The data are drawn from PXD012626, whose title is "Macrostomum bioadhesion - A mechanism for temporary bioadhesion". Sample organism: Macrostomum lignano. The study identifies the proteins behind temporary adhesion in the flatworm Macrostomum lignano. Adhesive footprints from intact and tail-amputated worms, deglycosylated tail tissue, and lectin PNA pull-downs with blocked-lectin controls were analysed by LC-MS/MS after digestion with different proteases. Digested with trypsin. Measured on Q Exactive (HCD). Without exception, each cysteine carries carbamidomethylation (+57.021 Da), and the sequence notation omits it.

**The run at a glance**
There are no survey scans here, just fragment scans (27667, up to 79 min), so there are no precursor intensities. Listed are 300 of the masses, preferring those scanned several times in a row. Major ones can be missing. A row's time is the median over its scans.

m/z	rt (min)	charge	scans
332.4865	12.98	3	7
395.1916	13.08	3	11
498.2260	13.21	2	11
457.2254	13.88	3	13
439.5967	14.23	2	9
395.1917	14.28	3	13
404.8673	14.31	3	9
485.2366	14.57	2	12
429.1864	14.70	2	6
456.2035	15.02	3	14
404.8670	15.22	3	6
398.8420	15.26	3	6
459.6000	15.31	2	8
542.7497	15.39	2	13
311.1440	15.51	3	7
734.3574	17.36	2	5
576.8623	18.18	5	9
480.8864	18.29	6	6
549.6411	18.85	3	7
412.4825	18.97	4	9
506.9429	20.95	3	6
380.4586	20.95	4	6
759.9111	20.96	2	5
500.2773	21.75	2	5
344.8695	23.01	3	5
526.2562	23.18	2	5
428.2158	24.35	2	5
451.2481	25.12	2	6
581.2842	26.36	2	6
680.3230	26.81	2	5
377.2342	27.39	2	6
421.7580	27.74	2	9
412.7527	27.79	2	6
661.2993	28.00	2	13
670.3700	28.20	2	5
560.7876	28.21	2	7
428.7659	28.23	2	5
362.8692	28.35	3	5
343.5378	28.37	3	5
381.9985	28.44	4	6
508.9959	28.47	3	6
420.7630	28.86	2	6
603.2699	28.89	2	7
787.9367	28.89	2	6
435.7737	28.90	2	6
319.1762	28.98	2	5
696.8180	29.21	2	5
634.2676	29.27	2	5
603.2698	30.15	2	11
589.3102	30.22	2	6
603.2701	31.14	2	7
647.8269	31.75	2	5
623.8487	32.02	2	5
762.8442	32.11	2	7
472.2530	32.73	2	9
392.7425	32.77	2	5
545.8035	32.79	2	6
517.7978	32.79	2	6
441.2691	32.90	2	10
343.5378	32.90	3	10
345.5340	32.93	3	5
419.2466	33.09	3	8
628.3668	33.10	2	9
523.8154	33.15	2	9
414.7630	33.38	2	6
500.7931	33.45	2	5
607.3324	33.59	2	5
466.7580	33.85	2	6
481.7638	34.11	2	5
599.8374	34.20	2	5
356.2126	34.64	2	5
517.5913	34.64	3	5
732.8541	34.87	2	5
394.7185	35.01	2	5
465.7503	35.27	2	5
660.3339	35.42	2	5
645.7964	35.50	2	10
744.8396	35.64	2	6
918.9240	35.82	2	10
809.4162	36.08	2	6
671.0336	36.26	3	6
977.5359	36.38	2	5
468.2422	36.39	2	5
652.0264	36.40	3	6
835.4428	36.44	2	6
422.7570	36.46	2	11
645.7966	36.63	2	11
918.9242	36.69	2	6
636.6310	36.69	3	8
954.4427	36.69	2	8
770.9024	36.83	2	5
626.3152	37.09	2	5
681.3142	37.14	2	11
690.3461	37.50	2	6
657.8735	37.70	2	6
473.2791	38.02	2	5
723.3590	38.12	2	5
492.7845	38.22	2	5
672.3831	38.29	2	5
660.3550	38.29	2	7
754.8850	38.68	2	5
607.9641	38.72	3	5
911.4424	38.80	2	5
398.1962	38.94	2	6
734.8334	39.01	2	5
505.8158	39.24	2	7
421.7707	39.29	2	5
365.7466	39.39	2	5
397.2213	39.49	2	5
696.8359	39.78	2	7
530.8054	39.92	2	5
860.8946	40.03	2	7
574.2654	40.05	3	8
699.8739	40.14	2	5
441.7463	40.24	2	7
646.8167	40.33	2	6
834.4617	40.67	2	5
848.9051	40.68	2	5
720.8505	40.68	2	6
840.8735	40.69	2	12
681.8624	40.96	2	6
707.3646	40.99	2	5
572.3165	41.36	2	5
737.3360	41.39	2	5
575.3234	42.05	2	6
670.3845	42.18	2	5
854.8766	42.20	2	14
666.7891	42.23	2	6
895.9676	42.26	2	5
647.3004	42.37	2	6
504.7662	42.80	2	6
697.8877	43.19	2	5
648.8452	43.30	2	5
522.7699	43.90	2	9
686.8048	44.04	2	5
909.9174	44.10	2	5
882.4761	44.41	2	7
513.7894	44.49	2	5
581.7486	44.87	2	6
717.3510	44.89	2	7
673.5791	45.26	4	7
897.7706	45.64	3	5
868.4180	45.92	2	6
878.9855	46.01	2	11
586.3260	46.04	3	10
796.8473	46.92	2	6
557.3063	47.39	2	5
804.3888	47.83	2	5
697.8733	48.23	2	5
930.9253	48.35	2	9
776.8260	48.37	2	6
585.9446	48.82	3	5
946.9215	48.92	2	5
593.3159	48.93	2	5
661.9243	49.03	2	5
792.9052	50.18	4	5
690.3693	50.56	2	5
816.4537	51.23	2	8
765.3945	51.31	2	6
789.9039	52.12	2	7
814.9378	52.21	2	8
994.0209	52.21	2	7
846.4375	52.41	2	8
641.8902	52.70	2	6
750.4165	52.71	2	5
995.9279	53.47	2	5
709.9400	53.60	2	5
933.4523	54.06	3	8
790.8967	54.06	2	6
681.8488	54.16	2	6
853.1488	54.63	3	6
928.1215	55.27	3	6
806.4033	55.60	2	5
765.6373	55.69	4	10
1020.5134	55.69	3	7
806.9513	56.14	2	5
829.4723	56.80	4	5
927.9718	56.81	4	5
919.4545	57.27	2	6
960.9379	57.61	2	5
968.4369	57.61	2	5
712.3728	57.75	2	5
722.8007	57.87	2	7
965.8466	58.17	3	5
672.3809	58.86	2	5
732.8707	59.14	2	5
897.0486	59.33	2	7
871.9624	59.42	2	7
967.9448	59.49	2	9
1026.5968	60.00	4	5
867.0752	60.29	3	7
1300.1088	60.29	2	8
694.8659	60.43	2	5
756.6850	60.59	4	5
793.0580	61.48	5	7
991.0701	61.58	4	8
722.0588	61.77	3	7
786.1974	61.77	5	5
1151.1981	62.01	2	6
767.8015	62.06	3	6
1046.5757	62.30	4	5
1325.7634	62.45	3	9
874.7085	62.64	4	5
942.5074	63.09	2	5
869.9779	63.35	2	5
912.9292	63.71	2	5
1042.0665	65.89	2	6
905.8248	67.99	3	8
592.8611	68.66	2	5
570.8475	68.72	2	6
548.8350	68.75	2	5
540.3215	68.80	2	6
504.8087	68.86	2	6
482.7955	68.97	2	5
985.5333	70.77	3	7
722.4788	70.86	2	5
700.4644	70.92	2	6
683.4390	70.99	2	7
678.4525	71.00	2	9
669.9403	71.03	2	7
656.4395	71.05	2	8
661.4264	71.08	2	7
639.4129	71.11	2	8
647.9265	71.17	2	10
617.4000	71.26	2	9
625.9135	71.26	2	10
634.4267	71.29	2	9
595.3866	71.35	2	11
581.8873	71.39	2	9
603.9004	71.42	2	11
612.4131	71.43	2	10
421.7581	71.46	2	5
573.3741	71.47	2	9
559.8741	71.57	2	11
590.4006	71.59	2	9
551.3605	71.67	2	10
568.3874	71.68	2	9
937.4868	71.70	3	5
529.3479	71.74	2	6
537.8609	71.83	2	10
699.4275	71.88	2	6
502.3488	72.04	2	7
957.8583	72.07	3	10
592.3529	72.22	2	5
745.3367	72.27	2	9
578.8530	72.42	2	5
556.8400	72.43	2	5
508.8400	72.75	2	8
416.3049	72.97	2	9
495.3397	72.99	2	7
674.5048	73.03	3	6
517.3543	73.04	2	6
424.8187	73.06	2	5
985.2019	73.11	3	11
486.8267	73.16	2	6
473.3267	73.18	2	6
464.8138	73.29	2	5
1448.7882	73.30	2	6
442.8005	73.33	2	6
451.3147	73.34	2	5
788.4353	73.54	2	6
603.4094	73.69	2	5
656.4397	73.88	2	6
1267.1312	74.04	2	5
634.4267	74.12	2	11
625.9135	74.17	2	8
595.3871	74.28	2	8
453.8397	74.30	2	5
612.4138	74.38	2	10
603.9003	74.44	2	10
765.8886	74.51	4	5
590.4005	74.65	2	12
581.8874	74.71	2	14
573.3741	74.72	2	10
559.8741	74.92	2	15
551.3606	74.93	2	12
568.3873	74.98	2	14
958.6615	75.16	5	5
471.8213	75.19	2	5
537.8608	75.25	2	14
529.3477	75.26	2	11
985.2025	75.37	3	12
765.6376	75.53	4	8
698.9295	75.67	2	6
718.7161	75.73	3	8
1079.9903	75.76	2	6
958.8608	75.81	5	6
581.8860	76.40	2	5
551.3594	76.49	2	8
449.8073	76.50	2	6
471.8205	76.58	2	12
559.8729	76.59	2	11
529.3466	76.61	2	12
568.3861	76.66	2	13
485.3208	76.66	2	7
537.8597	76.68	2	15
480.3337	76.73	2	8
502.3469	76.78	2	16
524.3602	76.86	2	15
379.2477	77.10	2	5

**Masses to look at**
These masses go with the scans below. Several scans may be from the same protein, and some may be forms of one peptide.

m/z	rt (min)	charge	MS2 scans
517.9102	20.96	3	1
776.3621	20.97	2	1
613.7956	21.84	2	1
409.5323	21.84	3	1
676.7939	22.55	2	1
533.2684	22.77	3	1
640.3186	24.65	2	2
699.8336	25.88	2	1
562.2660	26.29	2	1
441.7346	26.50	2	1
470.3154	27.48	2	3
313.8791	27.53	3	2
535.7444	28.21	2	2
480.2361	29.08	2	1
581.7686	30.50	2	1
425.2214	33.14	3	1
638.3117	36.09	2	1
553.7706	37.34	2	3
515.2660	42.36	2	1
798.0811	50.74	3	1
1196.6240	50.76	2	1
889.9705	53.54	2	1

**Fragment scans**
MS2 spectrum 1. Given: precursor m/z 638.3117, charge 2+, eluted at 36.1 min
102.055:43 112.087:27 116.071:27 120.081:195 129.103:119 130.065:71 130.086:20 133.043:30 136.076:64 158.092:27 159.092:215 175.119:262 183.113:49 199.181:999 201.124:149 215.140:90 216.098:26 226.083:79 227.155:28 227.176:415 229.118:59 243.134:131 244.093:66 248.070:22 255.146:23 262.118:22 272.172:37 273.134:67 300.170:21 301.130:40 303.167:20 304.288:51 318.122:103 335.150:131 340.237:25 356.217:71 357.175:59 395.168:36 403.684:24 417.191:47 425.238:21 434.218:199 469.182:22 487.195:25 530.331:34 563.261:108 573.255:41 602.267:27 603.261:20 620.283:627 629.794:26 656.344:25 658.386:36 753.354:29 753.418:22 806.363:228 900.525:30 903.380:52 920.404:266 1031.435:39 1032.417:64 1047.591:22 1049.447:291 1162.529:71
Peaks accounted for: imm E (102.055), imm R-NH3 (112.087), imm C(cam) (133.043), y1-NH3 (158.092), imm W (159.092), y1 (175.119), a2 (199.181), internal EV-CO (201.124), internal LE-CO (215.140), internal EN-CO (216.098), internal EN-H2O (226.083), b2 (227.176), internal EV (229.118), internal LE (243.134), internal EN (244.093), internal NW-CO (273.134), internal NW (301.130), y2-NH3 (318.122), y2 (335.150), b3 (356.217), internal LEN (357.175), y6-NH3²⁺ (395.168), y6²⁺ (403.684), y3-NH3 (417.191), y3 (434.218), internal ENWG (487.195), y4 (563.261), y9-NH3²⁺ (573.255), y5-H2O (602.267), y5-NH3 (603.261), y5 (620.283), p-NH3²⁺ (629.794), b5 (656.344), y6 (806.363), y7-NH3 (903.380), y7 (920.404), y8-H2O (1031.435), y8-NH3 (1032.417), y8 (1049.447), y9 (1162.529)
Possible identities: {"ILENWGEVCR": 0.99}

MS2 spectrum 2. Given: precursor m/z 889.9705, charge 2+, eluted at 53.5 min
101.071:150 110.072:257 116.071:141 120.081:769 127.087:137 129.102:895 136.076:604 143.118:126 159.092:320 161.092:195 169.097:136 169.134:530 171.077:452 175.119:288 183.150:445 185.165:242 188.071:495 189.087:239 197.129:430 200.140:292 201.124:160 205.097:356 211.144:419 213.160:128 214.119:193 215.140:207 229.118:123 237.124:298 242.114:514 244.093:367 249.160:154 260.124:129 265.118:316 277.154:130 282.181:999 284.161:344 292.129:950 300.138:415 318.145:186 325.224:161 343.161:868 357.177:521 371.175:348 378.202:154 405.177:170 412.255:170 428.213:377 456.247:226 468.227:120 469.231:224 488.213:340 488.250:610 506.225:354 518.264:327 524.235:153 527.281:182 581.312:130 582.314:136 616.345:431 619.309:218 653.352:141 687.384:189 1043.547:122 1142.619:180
Peaks accounted for: imm Y (136.076), imm W (159.092), a2 (161.092), b2-H2O (171.077), b2 (189.087), y1 (205.097), b3-H2O (242.114), b3 (260.124), internal PVS (284.161), y2 (292.129), internal KPV (325.224), b4-H2O (343.161), internal NEL (357.177), internal TYI (378.202), internal KPVS (412.255), internal NELA (428.213), internal IVNE (456.247), y4 (488.250), b5-H2O (506.225), b5 (524.235), y5 (616.345), b6-H2O (619.309), y6 (687.384), y9 (1043.547), y10 (1142.619)
Possible identities: {"TSATYIVNELAKPVSW": 0.99}

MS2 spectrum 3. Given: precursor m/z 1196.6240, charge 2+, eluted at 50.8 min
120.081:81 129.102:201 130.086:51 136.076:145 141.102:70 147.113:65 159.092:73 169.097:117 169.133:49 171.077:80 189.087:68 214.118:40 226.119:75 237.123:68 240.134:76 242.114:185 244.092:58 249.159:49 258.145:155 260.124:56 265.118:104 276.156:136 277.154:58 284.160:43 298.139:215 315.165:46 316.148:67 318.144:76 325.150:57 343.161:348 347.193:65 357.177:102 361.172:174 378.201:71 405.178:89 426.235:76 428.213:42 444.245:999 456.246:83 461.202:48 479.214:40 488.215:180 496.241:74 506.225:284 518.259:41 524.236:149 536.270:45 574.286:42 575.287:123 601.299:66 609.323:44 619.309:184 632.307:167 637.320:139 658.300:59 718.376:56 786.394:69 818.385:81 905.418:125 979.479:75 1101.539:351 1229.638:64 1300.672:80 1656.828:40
Against scan 2, this peptide measures about 613.31 Da heavier. Shared peaks include scan 2's b2, b3 and b5. Moved by the same mass: scan 2's y1 to 818.385 (y7 here), y2 to 905.418 (y8 here), y4 to 1101.539 (y10 here), y5 to 1229.638 (y11 here), y6 to 1300.672 (y12 here).
Peaks accounted for: y1-H2O (129.102), y1-NH3 (130.086), imm Y (136.076), internal PA-CO (141.102), y1 (147.113), imm W (159.092), internal PA (169.097), b2-H2O (171.077), b2 (189.087), internal VN (214.118), internal TY-CO (237.123), b3-H2O (242.114), internal NE (244.092), internal YI-CO (249.159), y2-H2O (258.145), b3 (260.124), internal TY (265.118), y2 (276.156), internal YI (277.154), internal PVS (284.160), internal PAE (298.139), b4-H2O (343.161), y3 (347.193), internal NEL (357.177), b4 (361.172), internal TYI (378.201), y4-H2O (426.235), internal NELA (428.213), y4 (444.245), internal IVNE (456.246), a5 (496.241), b5-H2O (506.225), b5 (524.236), y5 (575.287), a6 (609.323), b6-H2O (619.309), y6 (632.307), b6 (637.320), internal PVSWGM (658.300), b7-H2O (718.376), y7 (818.385), y8 (905.418), b9 (979.479), y10 (1101.539), y11 (1229.638), y12 (1300.672), y15 (1656.828)
Possible identities: {"TSATYIVNELAKPVSWGMPAEK": 0.90}

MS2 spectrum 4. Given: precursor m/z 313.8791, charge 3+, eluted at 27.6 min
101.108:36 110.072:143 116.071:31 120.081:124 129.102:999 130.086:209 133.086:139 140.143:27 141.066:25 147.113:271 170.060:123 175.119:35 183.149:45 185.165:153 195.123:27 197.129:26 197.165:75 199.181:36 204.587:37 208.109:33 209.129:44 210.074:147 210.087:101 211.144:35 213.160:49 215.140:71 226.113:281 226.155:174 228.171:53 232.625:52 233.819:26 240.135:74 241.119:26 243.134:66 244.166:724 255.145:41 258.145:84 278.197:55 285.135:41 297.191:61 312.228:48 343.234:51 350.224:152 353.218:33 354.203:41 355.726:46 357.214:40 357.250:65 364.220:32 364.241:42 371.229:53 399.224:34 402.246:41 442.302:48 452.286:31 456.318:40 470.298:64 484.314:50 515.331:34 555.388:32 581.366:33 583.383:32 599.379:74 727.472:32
Peaks accounted for: imm K (101.108), y1-H2O (129.102), y1-NH3 (130.086), y1 (147.113), a2 (185.165), b2 (213.160), y2-H2O (226.155), y2 (244.166), internal KEL-H2O (353.218), y6-NH3²⁺ (355.726), internal VKE (357.214), y3 (357.250), y6²⁺ (364.241), internal KEL (371.229), a4 (442.302), b4-H2O (452.286), b4 (470.298), internal KELL (484.314), a5 (555.388), y5-H2O (581.366), b5 (583.383), y5 (599.379), y6 (727.472)
Possible identities: {"LVKELLPK": 0.99}

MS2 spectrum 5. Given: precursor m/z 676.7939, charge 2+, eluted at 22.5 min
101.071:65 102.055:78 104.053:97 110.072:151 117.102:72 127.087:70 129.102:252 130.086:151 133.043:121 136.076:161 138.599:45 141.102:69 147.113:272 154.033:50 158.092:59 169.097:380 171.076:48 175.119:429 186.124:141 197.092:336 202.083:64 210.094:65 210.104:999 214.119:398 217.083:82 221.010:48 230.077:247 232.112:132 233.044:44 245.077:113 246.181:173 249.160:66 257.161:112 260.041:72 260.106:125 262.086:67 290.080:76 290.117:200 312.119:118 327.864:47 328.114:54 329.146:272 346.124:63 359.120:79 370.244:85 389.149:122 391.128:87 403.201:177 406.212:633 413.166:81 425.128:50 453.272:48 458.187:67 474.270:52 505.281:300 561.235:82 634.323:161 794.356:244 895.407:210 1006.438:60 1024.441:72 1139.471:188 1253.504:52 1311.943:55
Peaks accounted for: imm E (102.055), y1-H2O (129.102), y1-NH3 (130.086), imm C(cam) (133.043), y1 (147.113), a2 (186.124), b2-NH3 (197.092), internal ND-CO (202.083), b2 (214.119), internal DE-CO (217.083), internal ND (230.077), internal VC-CO (232.112), internal DE (245.077), y2 (246.181), internal VC (260.106), internal TC (262.086), internal CE (290.080), b3-NH3 (312.119), internal DET-H2O (328.114), b3 (329.146), internal DET (346.124), internal NDE (359.120), internal CEV (389.149), internal ETC (391.128), y3 (406.212), b4 (458.187), y4 (505.281), y9-H2O²⁺ (561.235), y5 (634.323), y6 (794.356), y7 (895.407), y8-H2O (1006.438), y8 (1024.441), y9 (1139.471), y10 (1253.504)
Possible identities: {"VNDETCEVCVK": 0.99}

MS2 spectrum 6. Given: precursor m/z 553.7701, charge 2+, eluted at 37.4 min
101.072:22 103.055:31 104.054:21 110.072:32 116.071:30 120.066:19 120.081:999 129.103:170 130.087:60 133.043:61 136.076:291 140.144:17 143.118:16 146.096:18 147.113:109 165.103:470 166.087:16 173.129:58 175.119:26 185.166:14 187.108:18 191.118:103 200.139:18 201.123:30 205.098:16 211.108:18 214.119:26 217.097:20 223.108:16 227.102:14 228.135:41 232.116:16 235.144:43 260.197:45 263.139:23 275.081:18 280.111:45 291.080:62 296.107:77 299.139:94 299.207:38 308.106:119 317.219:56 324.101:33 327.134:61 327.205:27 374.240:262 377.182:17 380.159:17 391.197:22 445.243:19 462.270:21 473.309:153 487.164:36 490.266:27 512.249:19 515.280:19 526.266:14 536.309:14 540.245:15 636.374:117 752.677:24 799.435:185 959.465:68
Peaks accounted for: imm F (120.081), y1-H2O (129.103), y1-NH3 (130.087), imm C(cam) (133.043), imm Y (136.076), y1 (147.113), internal VGG (214.119), internal GGL (228.135), internal YV-CO (235.144), y2 (260.197), internal YV (263.139), a2 (280.111), internal CY-CO (296.107), internal YY-CO (299.139), y3-H2O (299.207), b2 (308.106), y3 (317.219), internal CY (324.101), internal YY (327.134), internal VGGL (327.205), y4 (374.240), internal YVGG (377.182), y5 (473.309), internal CYY (487.164), y6 (636.374), y7 (799.435), y8 (959.465)
Possible identities: {"FCYYVGGLK": 0.99}

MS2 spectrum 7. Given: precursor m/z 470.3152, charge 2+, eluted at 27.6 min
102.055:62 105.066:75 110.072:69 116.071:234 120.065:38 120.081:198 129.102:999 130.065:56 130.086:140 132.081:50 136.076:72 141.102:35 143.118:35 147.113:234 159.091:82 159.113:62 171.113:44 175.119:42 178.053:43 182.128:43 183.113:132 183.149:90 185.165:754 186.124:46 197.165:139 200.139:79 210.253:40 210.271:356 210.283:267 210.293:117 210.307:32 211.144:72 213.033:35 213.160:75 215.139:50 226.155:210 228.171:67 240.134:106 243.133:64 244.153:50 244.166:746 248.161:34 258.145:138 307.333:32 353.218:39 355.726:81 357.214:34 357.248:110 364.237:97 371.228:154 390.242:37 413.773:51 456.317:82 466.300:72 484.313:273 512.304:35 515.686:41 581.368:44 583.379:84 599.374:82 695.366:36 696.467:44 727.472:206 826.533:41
Same neutral mass as scan 4, in a different charge state and at about the same time. The peaks in common include that scan's b2, b5, y1, y2, y3, y5, y6 and y6²⁺.
Peaks accounted for: imm E (102.055), y1-H2O (129.102), y1-NH3 (130.086), y1 (147.113), a2 (185.165), b2 (213.160), y2-H2O (226.155), y2 (244.166), internal KEL-H2O (353.218), y6-NH3²⁺ (355.726), internal VKE (357.214), y3 (357.248), y6²⁺ (364.237), internal KEL (371.228), y7²⁺ (413.773), internal KELL (484.313), y5-H2O (581.368), b5 (583.379), y5 (599.374), b6 (696.467), y6 (727.472), y7 (826.533)
Possible identities: {"LVKELLPK": 0.99}

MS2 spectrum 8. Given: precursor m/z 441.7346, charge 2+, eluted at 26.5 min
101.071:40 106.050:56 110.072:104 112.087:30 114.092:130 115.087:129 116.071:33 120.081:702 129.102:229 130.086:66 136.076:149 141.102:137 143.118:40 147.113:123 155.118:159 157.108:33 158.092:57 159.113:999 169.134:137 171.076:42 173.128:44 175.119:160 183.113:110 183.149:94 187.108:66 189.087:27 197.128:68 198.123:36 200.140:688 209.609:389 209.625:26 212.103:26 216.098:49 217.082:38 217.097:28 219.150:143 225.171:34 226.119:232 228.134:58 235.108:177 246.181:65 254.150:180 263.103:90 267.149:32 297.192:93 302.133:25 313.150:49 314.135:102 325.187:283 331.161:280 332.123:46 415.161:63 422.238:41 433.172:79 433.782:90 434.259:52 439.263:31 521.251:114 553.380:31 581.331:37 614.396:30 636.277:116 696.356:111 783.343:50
Peaks accounted for: imm F (120.081), y1-H2O (129.102), y1-NH3 (130.086), y1 (147.113), a2 (159.113), b2 (187.108), y2 (246.181), b3 (302.133), y4 (434.259), y5 (581.331), y6 (696.356)
Possible identities: {"SVDFSTVK": 0.60}

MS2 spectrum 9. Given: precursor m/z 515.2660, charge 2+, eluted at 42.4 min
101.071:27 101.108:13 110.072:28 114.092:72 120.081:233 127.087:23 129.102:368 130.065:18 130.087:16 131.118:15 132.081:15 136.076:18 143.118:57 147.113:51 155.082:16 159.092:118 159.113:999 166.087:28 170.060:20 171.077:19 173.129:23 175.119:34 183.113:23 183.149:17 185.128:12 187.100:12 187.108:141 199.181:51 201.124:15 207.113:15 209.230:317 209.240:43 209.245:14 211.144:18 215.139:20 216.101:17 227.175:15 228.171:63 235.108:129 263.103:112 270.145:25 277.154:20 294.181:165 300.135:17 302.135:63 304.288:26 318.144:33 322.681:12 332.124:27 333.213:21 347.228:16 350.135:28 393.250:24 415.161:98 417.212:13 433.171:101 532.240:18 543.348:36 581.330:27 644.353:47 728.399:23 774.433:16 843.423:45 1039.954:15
Peaks accounted for: imm K (101.108), imm F (120.081), a2 (159.113), y1 (166.087), internal TV-CO (173.129), internal TV-H2O (183.113), b2 (187.108), internal TV (201.124), internal FS-CO (207.113), internal VK (228.171), internal FS (235.108), internal DF (263.103), y2-NH3 (277.154), y2 (294.181), b3 (302.135), internal DFS-H2O (332.124), internal DFS (350.135), y3 (393.250), y5 (581.330), y6 (728.399), y7 (843.423)
Possible identities: {"SVDFSTVKF": 0.99}

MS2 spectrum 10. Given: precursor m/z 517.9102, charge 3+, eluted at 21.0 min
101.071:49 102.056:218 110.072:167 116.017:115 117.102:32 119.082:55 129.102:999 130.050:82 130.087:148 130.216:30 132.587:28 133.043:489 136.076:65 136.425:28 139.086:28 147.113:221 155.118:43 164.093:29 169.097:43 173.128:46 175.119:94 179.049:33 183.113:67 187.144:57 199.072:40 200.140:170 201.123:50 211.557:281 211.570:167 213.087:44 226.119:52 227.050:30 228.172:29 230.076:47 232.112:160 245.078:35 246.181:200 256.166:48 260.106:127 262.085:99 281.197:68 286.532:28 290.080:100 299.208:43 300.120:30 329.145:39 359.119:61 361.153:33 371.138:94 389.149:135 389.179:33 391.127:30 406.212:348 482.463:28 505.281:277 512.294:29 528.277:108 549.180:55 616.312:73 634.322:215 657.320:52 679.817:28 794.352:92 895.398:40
Compared with scan 5, the neutral mass is about 199.14 Da heavier. Recurring here: that scan's y1, y2, y3, y4, y5, y6 and y7. Shifted by that mass: that scan's b3 to 528.277 (b5 here), b4 to 657.320 (b6 here).
Peaks accounted for: imm E (102.056), y1-H2O (129.102), y1-NH3 (130.087), imm C(cam) (133.043), y1 (147.113), b2-NH3 (183.113), b2 (200.140), y2-H2O (228.172), y2 (246.181), b3-H2O (281.197), b3 (299.208), internal VND (329.145), internal NDE (359.119), internal CEV-H2O (371.138), internal CEV (389.149), internal ETC (391.127), y3 (406.212), y4 (505.281), b5 (528.277), internal CEVC (549.180), y5-H2O (616.312), y5 (634.322), b6 (657.320), y6 (794.352), y7 (895.398)
Possible identities: {"AKVNDETCEVCVK": 0.99}

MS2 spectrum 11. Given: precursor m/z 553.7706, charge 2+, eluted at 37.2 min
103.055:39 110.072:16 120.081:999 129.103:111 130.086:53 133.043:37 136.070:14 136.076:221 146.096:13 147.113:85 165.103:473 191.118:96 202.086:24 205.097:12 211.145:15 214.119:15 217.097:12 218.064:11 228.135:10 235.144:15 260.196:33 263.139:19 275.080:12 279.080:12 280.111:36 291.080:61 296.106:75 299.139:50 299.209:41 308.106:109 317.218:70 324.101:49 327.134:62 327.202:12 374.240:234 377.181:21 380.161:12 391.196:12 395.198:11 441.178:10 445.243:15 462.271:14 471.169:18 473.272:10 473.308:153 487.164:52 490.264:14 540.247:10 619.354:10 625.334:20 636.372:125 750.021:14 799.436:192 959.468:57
Same precursor as scan 6 and at about the same time. Shared peaks include scan 6's y1, y2, y3, y4, y5, y6, y7 and y8.
Peaks accounted for: imm F (120.081), y1-H2O (129.103), y1-NH3 (130.086), imm C(cam) (133.043), imm Y (136.076), y1 (147.113), internal VGG (214.119), internal GGL (228.135), internal YV-CO (235.144), y2 (260.196), internal YV (263.139), a2 (280.111), internal CY-CO (296.106), internal YY-CO (299.139), y3-H2O (299.209), b2 (308.106), y3 (317.218), internal CY (324.101), internal YY (327.134), internal VGGL (327.202), y4 (374.240), internal YVGG (377.181), b3 (471.169), y5 (473.308), internal CYY (487.164), y6 (636.372), y7 (799.436), y8 (959.468)
Possible identities: {"FCYYVGGLK": 0.99}

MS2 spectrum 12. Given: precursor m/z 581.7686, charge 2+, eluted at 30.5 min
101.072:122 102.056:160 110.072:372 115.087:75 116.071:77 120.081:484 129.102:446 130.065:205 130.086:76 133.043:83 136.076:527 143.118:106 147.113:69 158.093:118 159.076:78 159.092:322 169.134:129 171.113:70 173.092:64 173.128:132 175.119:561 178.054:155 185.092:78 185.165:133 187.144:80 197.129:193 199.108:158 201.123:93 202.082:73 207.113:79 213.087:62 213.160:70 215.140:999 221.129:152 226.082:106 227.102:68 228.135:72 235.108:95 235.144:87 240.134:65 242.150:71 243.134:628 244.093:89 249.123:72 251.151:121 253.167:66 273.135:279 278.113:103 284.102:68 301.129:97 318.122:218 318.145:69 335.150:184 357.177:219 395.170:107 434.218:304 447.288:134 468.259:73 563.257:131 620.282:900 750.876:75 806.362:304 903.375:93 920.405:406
Relative to scan 1, this peptide measures about 113.09 Da lighter. The peaks in common include scan 1's y1, y2, y3, y4, y5, y6 and y7. Moved by the same mass: scan 1's b3 to 243.134 (b2 here).
Peaks accounted for: imm E (102.056), imm C(cam) (133.043), y1-NH3 (158.093), imm W (159.092), y1 (175.119), a2 (215.140), internal EN-H2O (226.082), b2 (243.134), internal EN (244.093), internal NW-CO (273.135), internal NW (301.129), y2-NH3 (318.122), y2 (335.150), b3 (357.177), y6-NH3²⁺ (395.170), y3 (434.218), y4 (563.257), y5 (620.282), y6 (806.362), y7-NH3 (903.375), y7 (920.405)
Possible identities: {"LENWGEVCR": 0.99}

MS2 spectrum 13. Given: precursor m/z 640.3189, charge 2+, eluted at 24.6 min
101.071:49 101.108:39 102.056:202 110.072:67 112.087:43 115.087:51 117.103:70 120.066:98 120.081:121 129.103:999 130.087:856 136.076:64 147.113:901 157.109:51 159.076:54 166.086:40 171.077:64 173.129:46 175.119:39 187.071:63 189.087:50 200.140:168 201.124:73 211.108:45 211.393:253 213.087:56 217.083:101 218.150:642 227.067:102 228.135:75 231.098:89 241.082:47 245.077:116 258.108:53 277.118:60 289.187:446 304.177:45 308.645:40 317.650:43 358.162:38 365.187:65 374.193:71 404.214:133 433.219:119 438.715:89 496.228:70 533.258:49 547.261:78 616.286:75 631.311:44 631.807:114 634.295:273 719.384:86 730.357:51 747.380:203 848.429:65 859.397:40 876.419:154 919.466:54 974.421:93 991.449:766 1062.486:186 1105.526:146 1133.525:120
Peaks accounted for: imm K (101.108), imm E (102.056), imm R-NH3 (112.087), imm F (120.081), y1-H2O (129.103), y1-NH3 (130.087), y1 (147.113), internal DA-CO (159.076), internal DA (187.071), y2-H2O (200.140), y2-NH3 (201.124), internal ED-CO (217.083), y2 (218.150), internal ED-H2O (227.067), internal ED (245.077), internal DAA (258.108), internal FE (277.118), y3 (289.187), b2 (304.177), b5-H2O²⁺ (308.645), b5²⁺ (317.650), internal LED (358.162), b6-H2O²⁺ (365.187), b6²⁺ (374.193), y4 (404.214), b3 (433.219), b7²⁺ (438.715), b8²⁺ (496.228), y5 (533.258), b4 (547.261), b5-H2O (616.286), p-H2O²⁺ (631.311), p-NH3²⁺ (631.807), b5 (634.295), a6 (719.384), b6-NH3 (730.357), b6 (747.380), a7 (848.429), b7-NH3 (859.397), b7 (876.419), b8-NH3 (974.421), b8 (991.449), b9 (1062.486), y10-H2O (1105.526), b10 (1133.525)
Possible identities: {"RFENSLEDAAK": 0.99}

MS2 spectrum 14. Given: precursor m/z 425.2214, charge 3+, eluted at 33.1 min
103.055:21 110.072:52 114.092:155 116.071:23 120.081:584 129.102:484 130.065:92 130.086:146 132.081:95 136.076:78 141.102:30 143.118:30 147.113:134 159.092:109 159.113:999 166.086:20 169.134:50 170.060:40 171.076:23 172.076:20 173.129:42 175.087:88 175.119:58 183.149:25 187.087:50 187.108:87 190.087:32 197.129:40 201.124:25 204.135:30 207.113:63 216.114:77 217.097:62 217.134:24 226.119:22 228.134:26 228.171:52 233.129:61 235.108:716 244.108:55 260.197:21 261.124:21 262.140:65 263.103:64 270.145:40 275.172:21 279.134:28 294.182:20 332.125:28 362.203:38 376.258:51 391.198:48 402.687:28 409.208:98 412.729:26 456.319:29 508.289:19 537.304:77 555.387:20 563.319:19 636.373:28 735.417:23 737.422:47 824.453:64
Peaks accounted for: imm F (120.081), y1-H2O (129.102), y1-NH3 (130.086), y1 (147.113), a2 (159.113), internal TV-CO (173.129), b2 (187.108), internal TV (201.124), internal FS-CO (207.113), internal FS-H2O (217.097), internal VK (228.171), internal FS (235.108), y2 (262.140), internal DF (263.103), y3-H2O (391.198), y3 (409.208), y7²⁺ (412.729), y4 (537.304), y5 (636.373), y6 (737.422), y7 (824.453)
Possible identities: {"SVDFSTVKFDK isolated at M+1": 0.99}

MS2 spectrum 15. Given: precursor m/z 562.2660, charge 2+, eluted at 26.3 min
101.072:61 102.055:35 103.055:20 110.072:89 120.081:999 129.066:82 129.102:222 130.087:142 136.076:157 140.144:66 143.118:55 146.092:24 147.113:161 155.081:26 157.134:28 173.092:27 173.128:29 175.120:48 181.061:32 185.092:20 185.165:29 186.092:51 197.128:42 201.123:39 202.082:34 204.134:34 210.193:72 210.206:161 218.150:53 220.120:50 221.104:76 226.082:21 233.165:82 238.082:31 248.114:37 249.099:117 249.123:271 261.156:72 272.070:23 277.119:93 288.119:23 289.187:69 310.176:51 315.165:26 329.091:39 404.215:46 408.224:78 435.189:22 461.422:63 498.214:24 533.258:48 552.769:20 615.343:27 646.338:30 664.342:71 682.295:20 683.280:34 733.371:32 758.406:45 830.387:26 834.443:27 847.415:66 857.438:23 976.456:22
Relative to scan 13, this peptide measures about 156.11 Da lighter. The peaks in common include that scan's y1, y2, y3, y4 and y5. Shifted by that mass: scan 13's b3 to 277.119 (b2 here).
Peaks accounted for: imm E (102.055), imm F (120.081), y1-H2O (129.102), y1-NH3 (130.087), y1 (147.113), y2-NH3 (201.123), internal NS (202.082), y2 (218.150), a2 (249.123), b2 (277.119), y3 (289.187), internal NSL (315.165), y4 (404.215), y5 (533.258), y6 (646.338), y7 (733.371), y8-NH3 (830.387), y8 (847.415), y9 (976.456)
Possible identities: {"FENSLEDAAK": 0.99}

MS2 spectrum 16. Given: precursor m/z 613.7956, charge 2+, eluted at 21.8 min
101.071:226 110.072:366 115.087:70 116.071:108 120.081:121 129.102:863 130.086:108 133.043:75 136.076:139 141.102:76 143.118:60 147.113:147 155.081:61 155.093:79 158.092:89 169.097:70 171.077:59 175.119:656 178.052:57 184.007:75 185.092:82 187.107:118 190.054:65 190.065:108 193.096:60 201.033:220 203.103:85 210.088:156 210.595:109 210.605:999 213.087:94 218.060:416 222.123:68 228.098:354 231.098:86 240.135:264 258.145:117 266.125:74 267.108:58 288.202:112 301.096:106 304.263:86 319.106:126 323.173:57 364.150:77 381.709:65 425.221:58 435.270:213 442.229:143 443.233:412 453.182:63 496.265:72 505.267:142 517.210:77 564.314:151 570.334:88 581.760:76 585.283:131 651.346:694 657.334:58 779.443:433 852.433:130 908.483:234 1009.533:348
Peaks accounted for: imm F (120.081), imm C(cam) (133.043), y1-NH3 (158.092), y1 (175.119), a2 (190.065), b2 (218.060), y2 (288.202), b3-H2O (301.096), b3 (319.106), internal SEF (364.150), y6-NH3²⁺ (381.709), y3 (435.270), y8-H2O²⁺ (496.265), y8²⁺ (505.267), y4 (564.314), y9²⁺ (585.283), y5 (651.346), y6 (779.443), y7 (908.483), y8 (1009.533)
Possible identities: {"GCTEKSEFIR": 0.99}

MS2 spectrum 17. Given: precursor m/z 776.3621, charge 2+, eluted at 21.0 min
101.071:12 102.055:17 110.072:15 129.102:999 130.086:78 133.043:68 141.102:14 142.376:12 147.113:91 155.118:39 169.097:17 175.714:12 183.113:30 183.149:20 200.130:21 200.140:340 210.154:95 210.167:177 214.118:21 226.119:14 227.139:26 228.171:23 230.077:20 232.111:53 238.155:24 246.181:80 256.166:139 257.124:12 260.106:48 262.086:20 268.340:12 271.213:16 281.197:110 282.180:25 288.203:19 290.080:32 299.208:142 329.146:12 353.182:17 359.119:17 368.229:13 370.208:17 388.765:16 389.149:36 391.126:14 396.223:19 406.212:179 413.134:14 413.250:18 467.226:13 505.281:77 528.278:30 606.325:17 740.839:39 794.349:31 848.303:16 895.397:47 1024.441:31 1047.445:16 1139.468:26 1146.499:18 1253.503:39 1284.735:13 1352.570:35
Same neutral mass as scan 10, in a different charge state and at about the same time. Shared peaks include scan 10's b3, b5, y1, y2, y3, y4, y6 and y7.
Peaks accounted for: imm E (102.055), y1-H2O (129.102), y1-NH3 (130.086), imm C(cam) (133.043), y1 (147.113), b2-NH3 (183.113), b2 (200.140), internal VN (214.118), y2-H2O (228.171), internal ND (230.077), internal VC-CO (232.111), y2 (246.181), internal VC (260.106), internal TC (262.086), a3 (271.213), b3-H2O (281.197), b3-NH3 (282.180), internal CE (290.080), b3 (299.208), internal VND (329.146), internal NDE (359.119), internal CEV (389.149), internal ETC (391.126), b4-NH3 (396.223), y3 (406.212), b4 (413.250), y4 (505.281), b5 (528.278), y12²⁺ (740.839), y6 (794.349), y7 (895.397), y8 (1024.441), b9 (1047.445), y9 (1139.468), b10 (1146.499), y10 (1253.503), y11 (1352.570)
Possible identities: {"AKVNDETCEVCVK": 0.99}

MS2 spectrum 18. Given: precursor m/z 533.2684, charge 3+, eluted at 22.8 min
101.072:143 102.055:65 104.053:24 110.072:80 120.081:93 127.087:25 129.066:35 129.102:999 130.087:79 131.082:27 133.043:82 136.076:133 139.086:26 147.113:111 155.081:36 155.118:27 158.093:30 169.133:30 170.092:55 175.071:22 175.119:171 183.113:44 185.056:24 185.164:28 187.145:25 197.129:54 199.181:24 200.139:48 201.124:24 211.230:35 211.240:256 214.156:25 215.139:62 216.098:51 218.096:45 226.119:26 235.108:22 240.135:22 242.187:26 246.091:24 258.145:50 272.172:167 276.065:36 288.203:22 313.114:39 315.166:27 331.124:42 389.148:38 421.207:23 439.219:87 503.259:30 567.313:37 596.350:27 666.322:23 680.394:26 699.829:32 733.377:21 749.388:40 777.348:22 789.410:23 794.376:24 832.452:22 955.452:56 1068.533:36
Peaks accounted for: imm Q (101.072), imm E (102.055), y1-H2O (129.102), y1-NH3 (130.087), imm C(cam) (133.043), imm Y (136.076), y1 (147.113), b2-NH3 (183.113), b2 (200.139), y2-H2O (258.145), b3 (315.166), y3-H2O (421.207), y3 (439.219), y4 (567.313), y5 (680.394), y11²⁺ (699.829), y7 (955.452), y8 (1068.533)
Possible identities: {"AKDSQICDLKYEK": 0.99}

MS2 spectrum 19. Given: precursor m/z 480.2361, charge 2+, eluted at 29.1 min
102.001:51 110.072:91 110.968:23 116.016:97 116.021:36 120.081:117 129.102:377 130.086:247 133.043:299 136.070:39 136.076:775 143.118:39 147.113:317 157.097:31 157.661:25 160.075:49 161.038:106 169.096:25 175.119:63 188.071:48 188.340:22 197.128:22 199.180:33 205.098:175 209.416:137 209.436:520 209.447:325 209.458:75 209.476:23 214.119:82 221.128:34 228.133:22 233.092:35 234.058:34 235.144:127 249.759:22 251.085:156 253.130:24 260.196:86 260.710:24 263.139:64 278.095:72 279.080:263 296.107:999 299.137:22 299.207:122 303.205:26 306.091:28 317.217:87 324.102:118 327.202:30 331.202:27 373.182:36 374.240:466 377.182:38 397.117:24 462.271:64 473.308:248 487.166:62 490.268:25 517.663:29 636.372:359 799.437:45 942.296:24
Compared with scan 6, this peptide measures about 147.07 Da lighter. Shared peaks include scan 6's y1, y2, y3, y4, y5, y6 and y7.
Peaks accounted for: y1-H2O (129.102), y1-NH3 (130.086), a1 (133.043), imm Y (136.076), y1 (147.113), internal VG (157.097), internal VGG (214.119), internal GGL (228.133), internal YV-CO (235.144), y2 (260.196), internal YV (263.139), a2 (296.107), y3-H2O (299.207), b2-H2O (306.091), y3 (317.217), b2 (324.102), internal VGGL (327.202), y4 (374.240), internal YVGG (377.182), y5 (473.308), b3 (487.166), y6 (636.372), y7 (799.437)
Possible identities: {"CYYVGGLK": 0.99}

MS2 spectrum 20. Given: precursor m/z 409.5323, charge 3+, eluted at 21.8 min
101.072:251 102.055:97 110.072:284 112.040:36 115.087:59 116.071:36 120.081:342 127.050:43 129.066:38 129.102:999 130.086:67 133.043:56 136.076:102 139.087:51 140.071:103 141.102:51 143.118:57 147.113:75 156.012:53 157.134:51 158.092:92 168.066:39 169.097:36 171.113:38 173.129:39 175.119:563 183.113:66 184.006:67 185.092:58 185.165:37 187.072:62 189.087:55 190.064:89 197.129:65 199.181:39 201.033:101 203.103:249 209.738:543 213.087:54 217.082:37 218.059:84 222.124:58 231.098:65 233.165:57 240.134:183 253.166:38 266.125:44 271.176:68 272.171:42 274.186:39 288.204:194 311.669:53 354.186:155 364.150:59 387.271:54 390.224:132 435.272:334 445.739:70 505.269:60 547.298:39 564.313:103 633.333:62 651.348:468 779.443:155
The same neutral mass as scan 16, at another charge and at about the same time. The peaks in common include that scan's b2, y1, y2, y3, y4, y5, y6 and y8²⁺.
Peaks accounted for: imm E (102.055), imm F (120.081), imm C(cam) (133.043), y1-NH3 (158.092), y1 (175.119), a2 (190.064), b2 (218.059), y2-NH3 (271.176), y2 (288.204), internal SEF (364.150), y6²⁺ (390.224), y3 (435.272), y7-H2O²⁺ (445.739), y8²⁺ (505.269), y4 (564.313), y5-H2O (633.333), y5 (651.348), y6 (779.443)
Possible identities: {"GCTEKSEFIR": 0.99}

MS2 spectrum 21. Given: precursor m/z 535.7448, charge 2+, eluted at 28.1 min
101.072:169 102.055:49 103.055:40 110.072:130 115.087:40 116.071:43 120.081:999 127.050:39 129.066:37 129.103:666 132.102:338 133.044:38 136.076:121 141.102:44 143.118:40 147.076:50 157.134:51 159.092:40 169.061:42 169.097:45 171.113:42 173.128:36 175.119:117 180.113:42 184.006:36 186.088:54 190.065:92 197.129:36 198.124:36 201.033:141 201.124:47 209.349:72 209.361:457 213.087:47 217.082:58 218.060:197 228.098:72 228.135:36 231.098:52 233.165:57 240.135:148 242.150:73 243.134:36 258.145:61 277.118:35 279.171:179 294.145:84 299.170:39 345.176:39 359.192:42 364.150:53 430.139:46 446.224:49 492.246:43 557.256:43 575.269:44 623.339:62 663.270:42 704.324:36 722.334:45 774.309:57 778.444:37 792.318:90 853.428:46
Compared with scan 20, the neutral mass is about 156.10 Da lighter. Recurring here: scan 20's b2. Shifted by that mass: that scan's y2 to 132.102 (y1 here), y3 to 279.171 (y2 here), y6 to 623.339 (y5 here).
Peaks accounted for: imm E (102.055), imm F (120.081), y1 (132.102), imm C(cam) (133.044), a2 (190.065), b2 (218.060), y2 (279.171), internal EKS (345.176), internal TEK (359.192), internal SEF (364.150), b4-H2O (430.139), internal TEKS (446.224), internal KSEF (492.246), y5 (623.339), b6 (663.270), b7-H2O (774.309), b7 (792.318), y7 (853.428)
Possible identities: {"GCTEKSEFI": 0.98}

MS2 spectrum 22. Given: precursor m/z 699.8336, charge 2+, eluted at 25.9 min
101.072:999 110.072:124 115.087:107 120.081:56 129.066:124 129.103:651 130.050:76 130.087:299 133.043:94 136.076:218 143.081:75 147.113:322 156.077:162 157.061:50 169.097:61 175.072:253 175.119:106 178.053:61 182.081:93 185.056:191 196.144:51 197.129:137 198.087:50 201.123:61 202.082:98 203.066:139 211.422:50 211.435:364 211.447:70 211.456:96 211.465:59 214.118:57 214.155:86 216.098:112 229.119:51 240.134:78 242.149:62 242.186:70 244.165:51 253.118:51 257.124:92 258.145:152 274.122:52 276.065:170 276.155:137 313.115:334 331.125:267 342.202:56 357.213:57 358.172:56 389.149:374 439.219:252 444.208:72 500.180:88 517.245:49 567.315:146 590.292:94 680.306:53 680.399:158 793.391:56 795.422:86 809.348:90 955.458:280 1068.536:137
Relative to scan 18, this peptide measures about 199.13 Da lighter. Shared peaks include that scan's y1, y3, y4, y5, y7 and y8.
Peaks accounted for: imm Q (101.072), y1-H2O (129.103), y1-NH3 (130.087), imm C(cam) (133.043), imm Y (136.076), y1 (147.113), a2 (175.072), b2-H2O (185.056), b2 (203.066), y2-H2O (258.145), y2 (276.155), b3-H2O (313.115), b3 (331.125), internal DLK (357.213), internal ICD (389.149), y3 (439.219), b4 (444.208), internal CDLK (517.245), y4 (567.315), y9-NH3²⁺ (590.292), y5 (680.399), y6 (795.422), y7 (955.458), y8 (1068.536)
Possible identities: {"DSQICDLKYEK": 0.99}

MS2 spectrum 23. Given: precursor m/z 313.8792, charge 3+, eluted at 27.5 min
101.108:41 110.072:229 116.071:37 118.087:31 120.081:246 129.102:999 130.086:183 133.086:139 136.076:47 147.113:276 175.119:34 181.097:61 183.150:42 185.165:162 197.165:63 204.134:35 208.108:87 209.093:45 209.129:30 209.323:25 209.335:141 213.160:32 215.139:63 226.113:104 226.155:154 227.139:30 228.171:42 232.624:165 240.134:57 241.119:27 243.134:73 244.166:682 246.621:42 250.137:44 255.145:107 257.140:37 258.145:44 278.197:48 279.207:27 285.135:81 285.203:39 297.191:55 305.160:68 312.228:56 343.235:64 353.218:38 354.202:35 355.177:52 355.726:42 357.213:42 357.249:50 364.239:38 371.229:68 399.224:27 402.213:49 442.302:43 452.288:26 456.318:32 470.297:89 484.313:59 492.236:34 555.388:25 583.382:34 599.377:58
The same neutral mass as scan 7, in a different charge state and at about the same time. The peaks in common include that scan's b2, b5, y1, y2, y3, y5 and y6²⁺.
Peaks accounted for: imm K (101.108), y1-H2O (129.102), y1-NH3 (130.086), y1 (147.113), a2 (185.165), b2 (213.160), y2-H2O (226.155), y2-NH3 (227.139), y2 (244.166), internal KEL-H2O (353.218), y6-NH3²⁺ (355.726), internal VKE (357.213), y3 (357.249), y6²⁺ (364.239), internal KEL (371.229), a4 (442.302), b4-H2O (452.288), b4 (470.297), internal KELL (484.313), a5 (555.388), b5 (583.382), y5 (599.377)
Possible identities: {"LVKELLPK": 0.99}

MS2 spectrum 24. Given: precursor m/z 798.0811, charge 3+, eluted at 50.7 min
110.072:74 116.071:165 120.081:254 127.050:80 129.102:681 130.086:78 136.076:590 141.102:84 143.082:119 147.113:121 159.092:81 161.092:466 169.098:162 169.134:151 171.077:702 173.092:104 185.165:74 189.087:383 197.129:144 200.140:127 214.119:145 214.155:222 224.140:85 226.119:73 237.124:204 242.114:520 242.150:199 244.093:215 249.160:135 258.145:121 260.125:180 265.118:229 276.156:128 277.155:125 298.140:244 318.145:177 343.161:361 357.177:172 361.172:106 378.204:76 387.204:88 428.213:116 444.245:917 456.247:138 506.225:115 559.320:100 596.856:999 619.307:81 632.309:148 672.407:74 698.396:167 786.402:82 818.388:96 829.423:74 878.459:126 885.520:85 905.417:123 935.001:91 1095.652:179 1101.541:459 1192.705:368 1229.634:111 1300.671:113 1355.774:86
The same neutral mass as scan 3, in a different charge state and at about the same time. The peaks in common include scan 3's y2, y4, y6, y7, y8, y10, y11 and y12.
Peaks accounted for: y1-H2O (129.102), y1-NH3 (130.086), imm Y (136.076), internal PA-CO (141.102), y1 (147.113), imm W (159.092), a2 (161.092), internal PA (169.098), internal PV-CO (169.134), b2-H2O (171.077), internal AT (173.092), b2 (189.087), internal PV (197.129), internal AK (200.140), internal VN (214.119), internal TY-CO (237.124), b3-H2O (242.114), internal NE (244.093), internal YI-CO (249.160), y2-H2O (258.145), b3 (260.125), internal TY (265.118), y2 (276.156), internal YI (277.155), internal PAE (298.140), b4-H2O (343.161), internal NEL (357.177), b4 (361.172), internal TYI (378.204), internal NELA (428.213), y4 (444.245), internal IVNE (456.247), b5-H2O (506.225), b6-H2O (619.307), y6 (632.309), y7 (818.388), y16²⁺ (878.459), y8 (905.417), y17²⁺ (935.001), y10 (1101.541), y11 (1229.634), y12 (1300.671)
Possible identities: {"TSATYIVNELAKPVSWGMPAEK": 0.99}
Likely also present: QIYPPINVLPSLSR/2 at m/z 798.96, with b2 (242.150), y5 (559.320), y6 (672.407), y8 (885.520), y10 (1095.652), y11 (1192.705), y12 (1355.774)

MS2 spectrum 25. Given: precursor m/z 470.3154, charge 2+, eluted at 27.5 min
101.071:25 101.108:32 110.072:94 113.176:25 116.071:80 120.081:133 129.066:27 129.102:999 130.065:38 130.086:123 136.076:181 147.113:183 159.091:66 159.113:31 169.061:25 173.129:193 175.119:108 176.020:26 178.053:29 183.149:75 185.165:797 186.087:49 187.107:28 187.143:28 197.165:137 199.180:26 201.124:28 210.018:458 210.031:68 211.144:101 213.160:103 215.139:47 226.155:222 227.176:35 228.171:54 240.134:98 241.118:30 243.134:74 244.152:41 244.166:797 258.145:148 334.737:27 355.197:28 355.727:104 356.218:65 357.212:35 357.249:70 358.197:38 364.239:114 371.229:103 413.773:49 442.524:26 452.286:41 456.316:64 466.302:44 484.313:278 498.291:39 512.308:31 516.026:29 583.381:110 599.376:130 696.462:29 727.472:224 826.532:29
The same precursor as scan 7 and at about the same time. Shared peaks include scan 7's y1, y2, y3, y5, y6, y6²⁺, y7 and y7²⁺.
Peaks accounted for: imm K (101.108), y1-H2O (129.102), y1-NH3 (130.086), y1 (147.113), a2 (185.165), b2 (213.160), y2-H2O (226.155), y2 (244.166), y6-NH3²⁺ (355.727), internal ELL (356.218), internal VKE (357.212), y3 (357.249), y6²⁺ (364.239), internal KEL (371.229), y7²⁺ (413.773), b4-H2O (452.286), internal KELL (484.313), b5 (583.381), y5 (599.376), b6 (696.462), y6 (727.472), y7 (826.532)
Possible identities: {"LVKELLPK": 0.99}

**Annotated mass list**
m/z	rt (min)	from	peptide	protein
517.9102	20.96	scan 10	AKVNDETCEVCVK	Mesencephalic astrocyte-derived neurotrophic factor homolog (A0A1I8HMC0)
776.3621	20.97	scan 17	AKVNDETCEVCVK	Mesencephalic astrocyte-derived neurotrophic factor homolog (A0A1I8HMC0)
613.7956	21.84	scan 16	GCTEKSEFIR	Mesencephalic astrocyte-derived neurotrophic factor homolog (A0A1I8HMC0)
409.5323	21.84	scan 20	GCTEKSEFIR	Mesencephalic astrocyte-derived neurotrophic factor homolog (A0A1I8HMC0)
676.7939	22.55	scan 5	VNDETCEVCVK	Mesencephalic astrocyte-derived neurotrophic factor homolog (A0A1I8HMC0)
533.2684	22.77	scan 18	AKDSQICDLKYEK	Mesencephalic astrocyte-derived neurotrophic factor homolog (A0A1I8HMC0)
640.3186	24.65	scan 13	RFENSLEDAAK	Mesencephalic astrocyte-derived neurotrophic factor homolog (A0A1I8HMC0)
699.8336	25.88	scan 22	DSQICDLKYEK	Mesencephalic astrocyte-derived neurotrophic factor homolog (A0A1I8HMC0)
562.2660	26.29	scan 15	FENSLEDAAK	Mesencephalic astrocyte-derived neurotrophic factor homolog (A0A1I8HMC0)
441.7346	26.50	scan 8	SVDFSTVK (uncertain)	Mesencephalic astrocyte-derived neurotrophic factor homolog (A0A1I8HMC0), if the peptide is right
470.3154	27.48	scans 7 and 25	LVKELLPK	Mesencephalic astrocyte-derived neurotrophic factor homolog (A0A1I8HMC0)
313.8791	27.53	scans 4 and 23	LVKELLPK	Mesencephalic astrocyte-derived neurotrophic factor homolog (A0A1I8HMC0)
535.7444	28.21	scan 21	GCTEKSEFI	Mesencephalic astrocyte-derived neurotrophic factor homolog (A0A1I8HMC0)
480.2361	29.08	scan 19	CYYVGGLK	Mesencephalic astrocyte-derived neurotrophic factor homolog (A0A1I8HMC0)
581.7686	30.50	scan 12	LENWGEVCR	Mesencephalic astrocyte-derived neurotrophic factor homolog (A0A1I8HMC0)
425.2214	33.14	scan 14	SVDFSTVKFDK isolated at M+1	Mesencephalic astrocyte-derived neurotrophic factor homolog (A0A1I8HMC0)
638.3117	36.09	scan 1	ILENWGEVCR	Mesencephalic astrocyte-derived neurotrophic factor homolog (A0A1I8HMC0)
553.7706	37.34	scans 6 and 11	FCYYVGGLK	Mesencephalic astrocyte-derived neurotrophic factor homolog (A0A1I8HMC0)
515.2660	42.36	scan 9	SVDFSTVKF	Mesencephalic astrocyte-derived neurotrophic factor homolog (A0A1I8HMC0)
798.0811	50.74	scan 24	TSATYIVNELAKPVSWGMPAEK	Mesencephalic astrocyte-derived neurotrophic factor homolog (A0A1I8HMC0)
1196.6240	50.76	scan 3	TSATYIVNELAKPVSWGMPAEK	Mesencephalic astrocyte-derived neurotrophic factor homolog (A0A1I8HMC0)
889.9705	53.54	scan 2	TSATYIVNELAKPVSW	Mesencephalic astrocyte-derived neurotrophic factor homolog (A0A1I8HMC0)

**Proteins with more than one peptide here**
- Scans 1, 2, 3, 4, 5, 6, 7, 9, 10, 11, 12, 13, 14, 15, 16, 17, 18, 19, 20, 21, 22, 23, 24 and 25: 17 peptides of Mesencephalic astrocyte-derived neurotrophic factor homolog (A0A1I8HMC0). These scans cover residues 18-30, 34-44, 68-98, 105-128 and 137-164 of its 177 residues. Scan 8 may belong here too.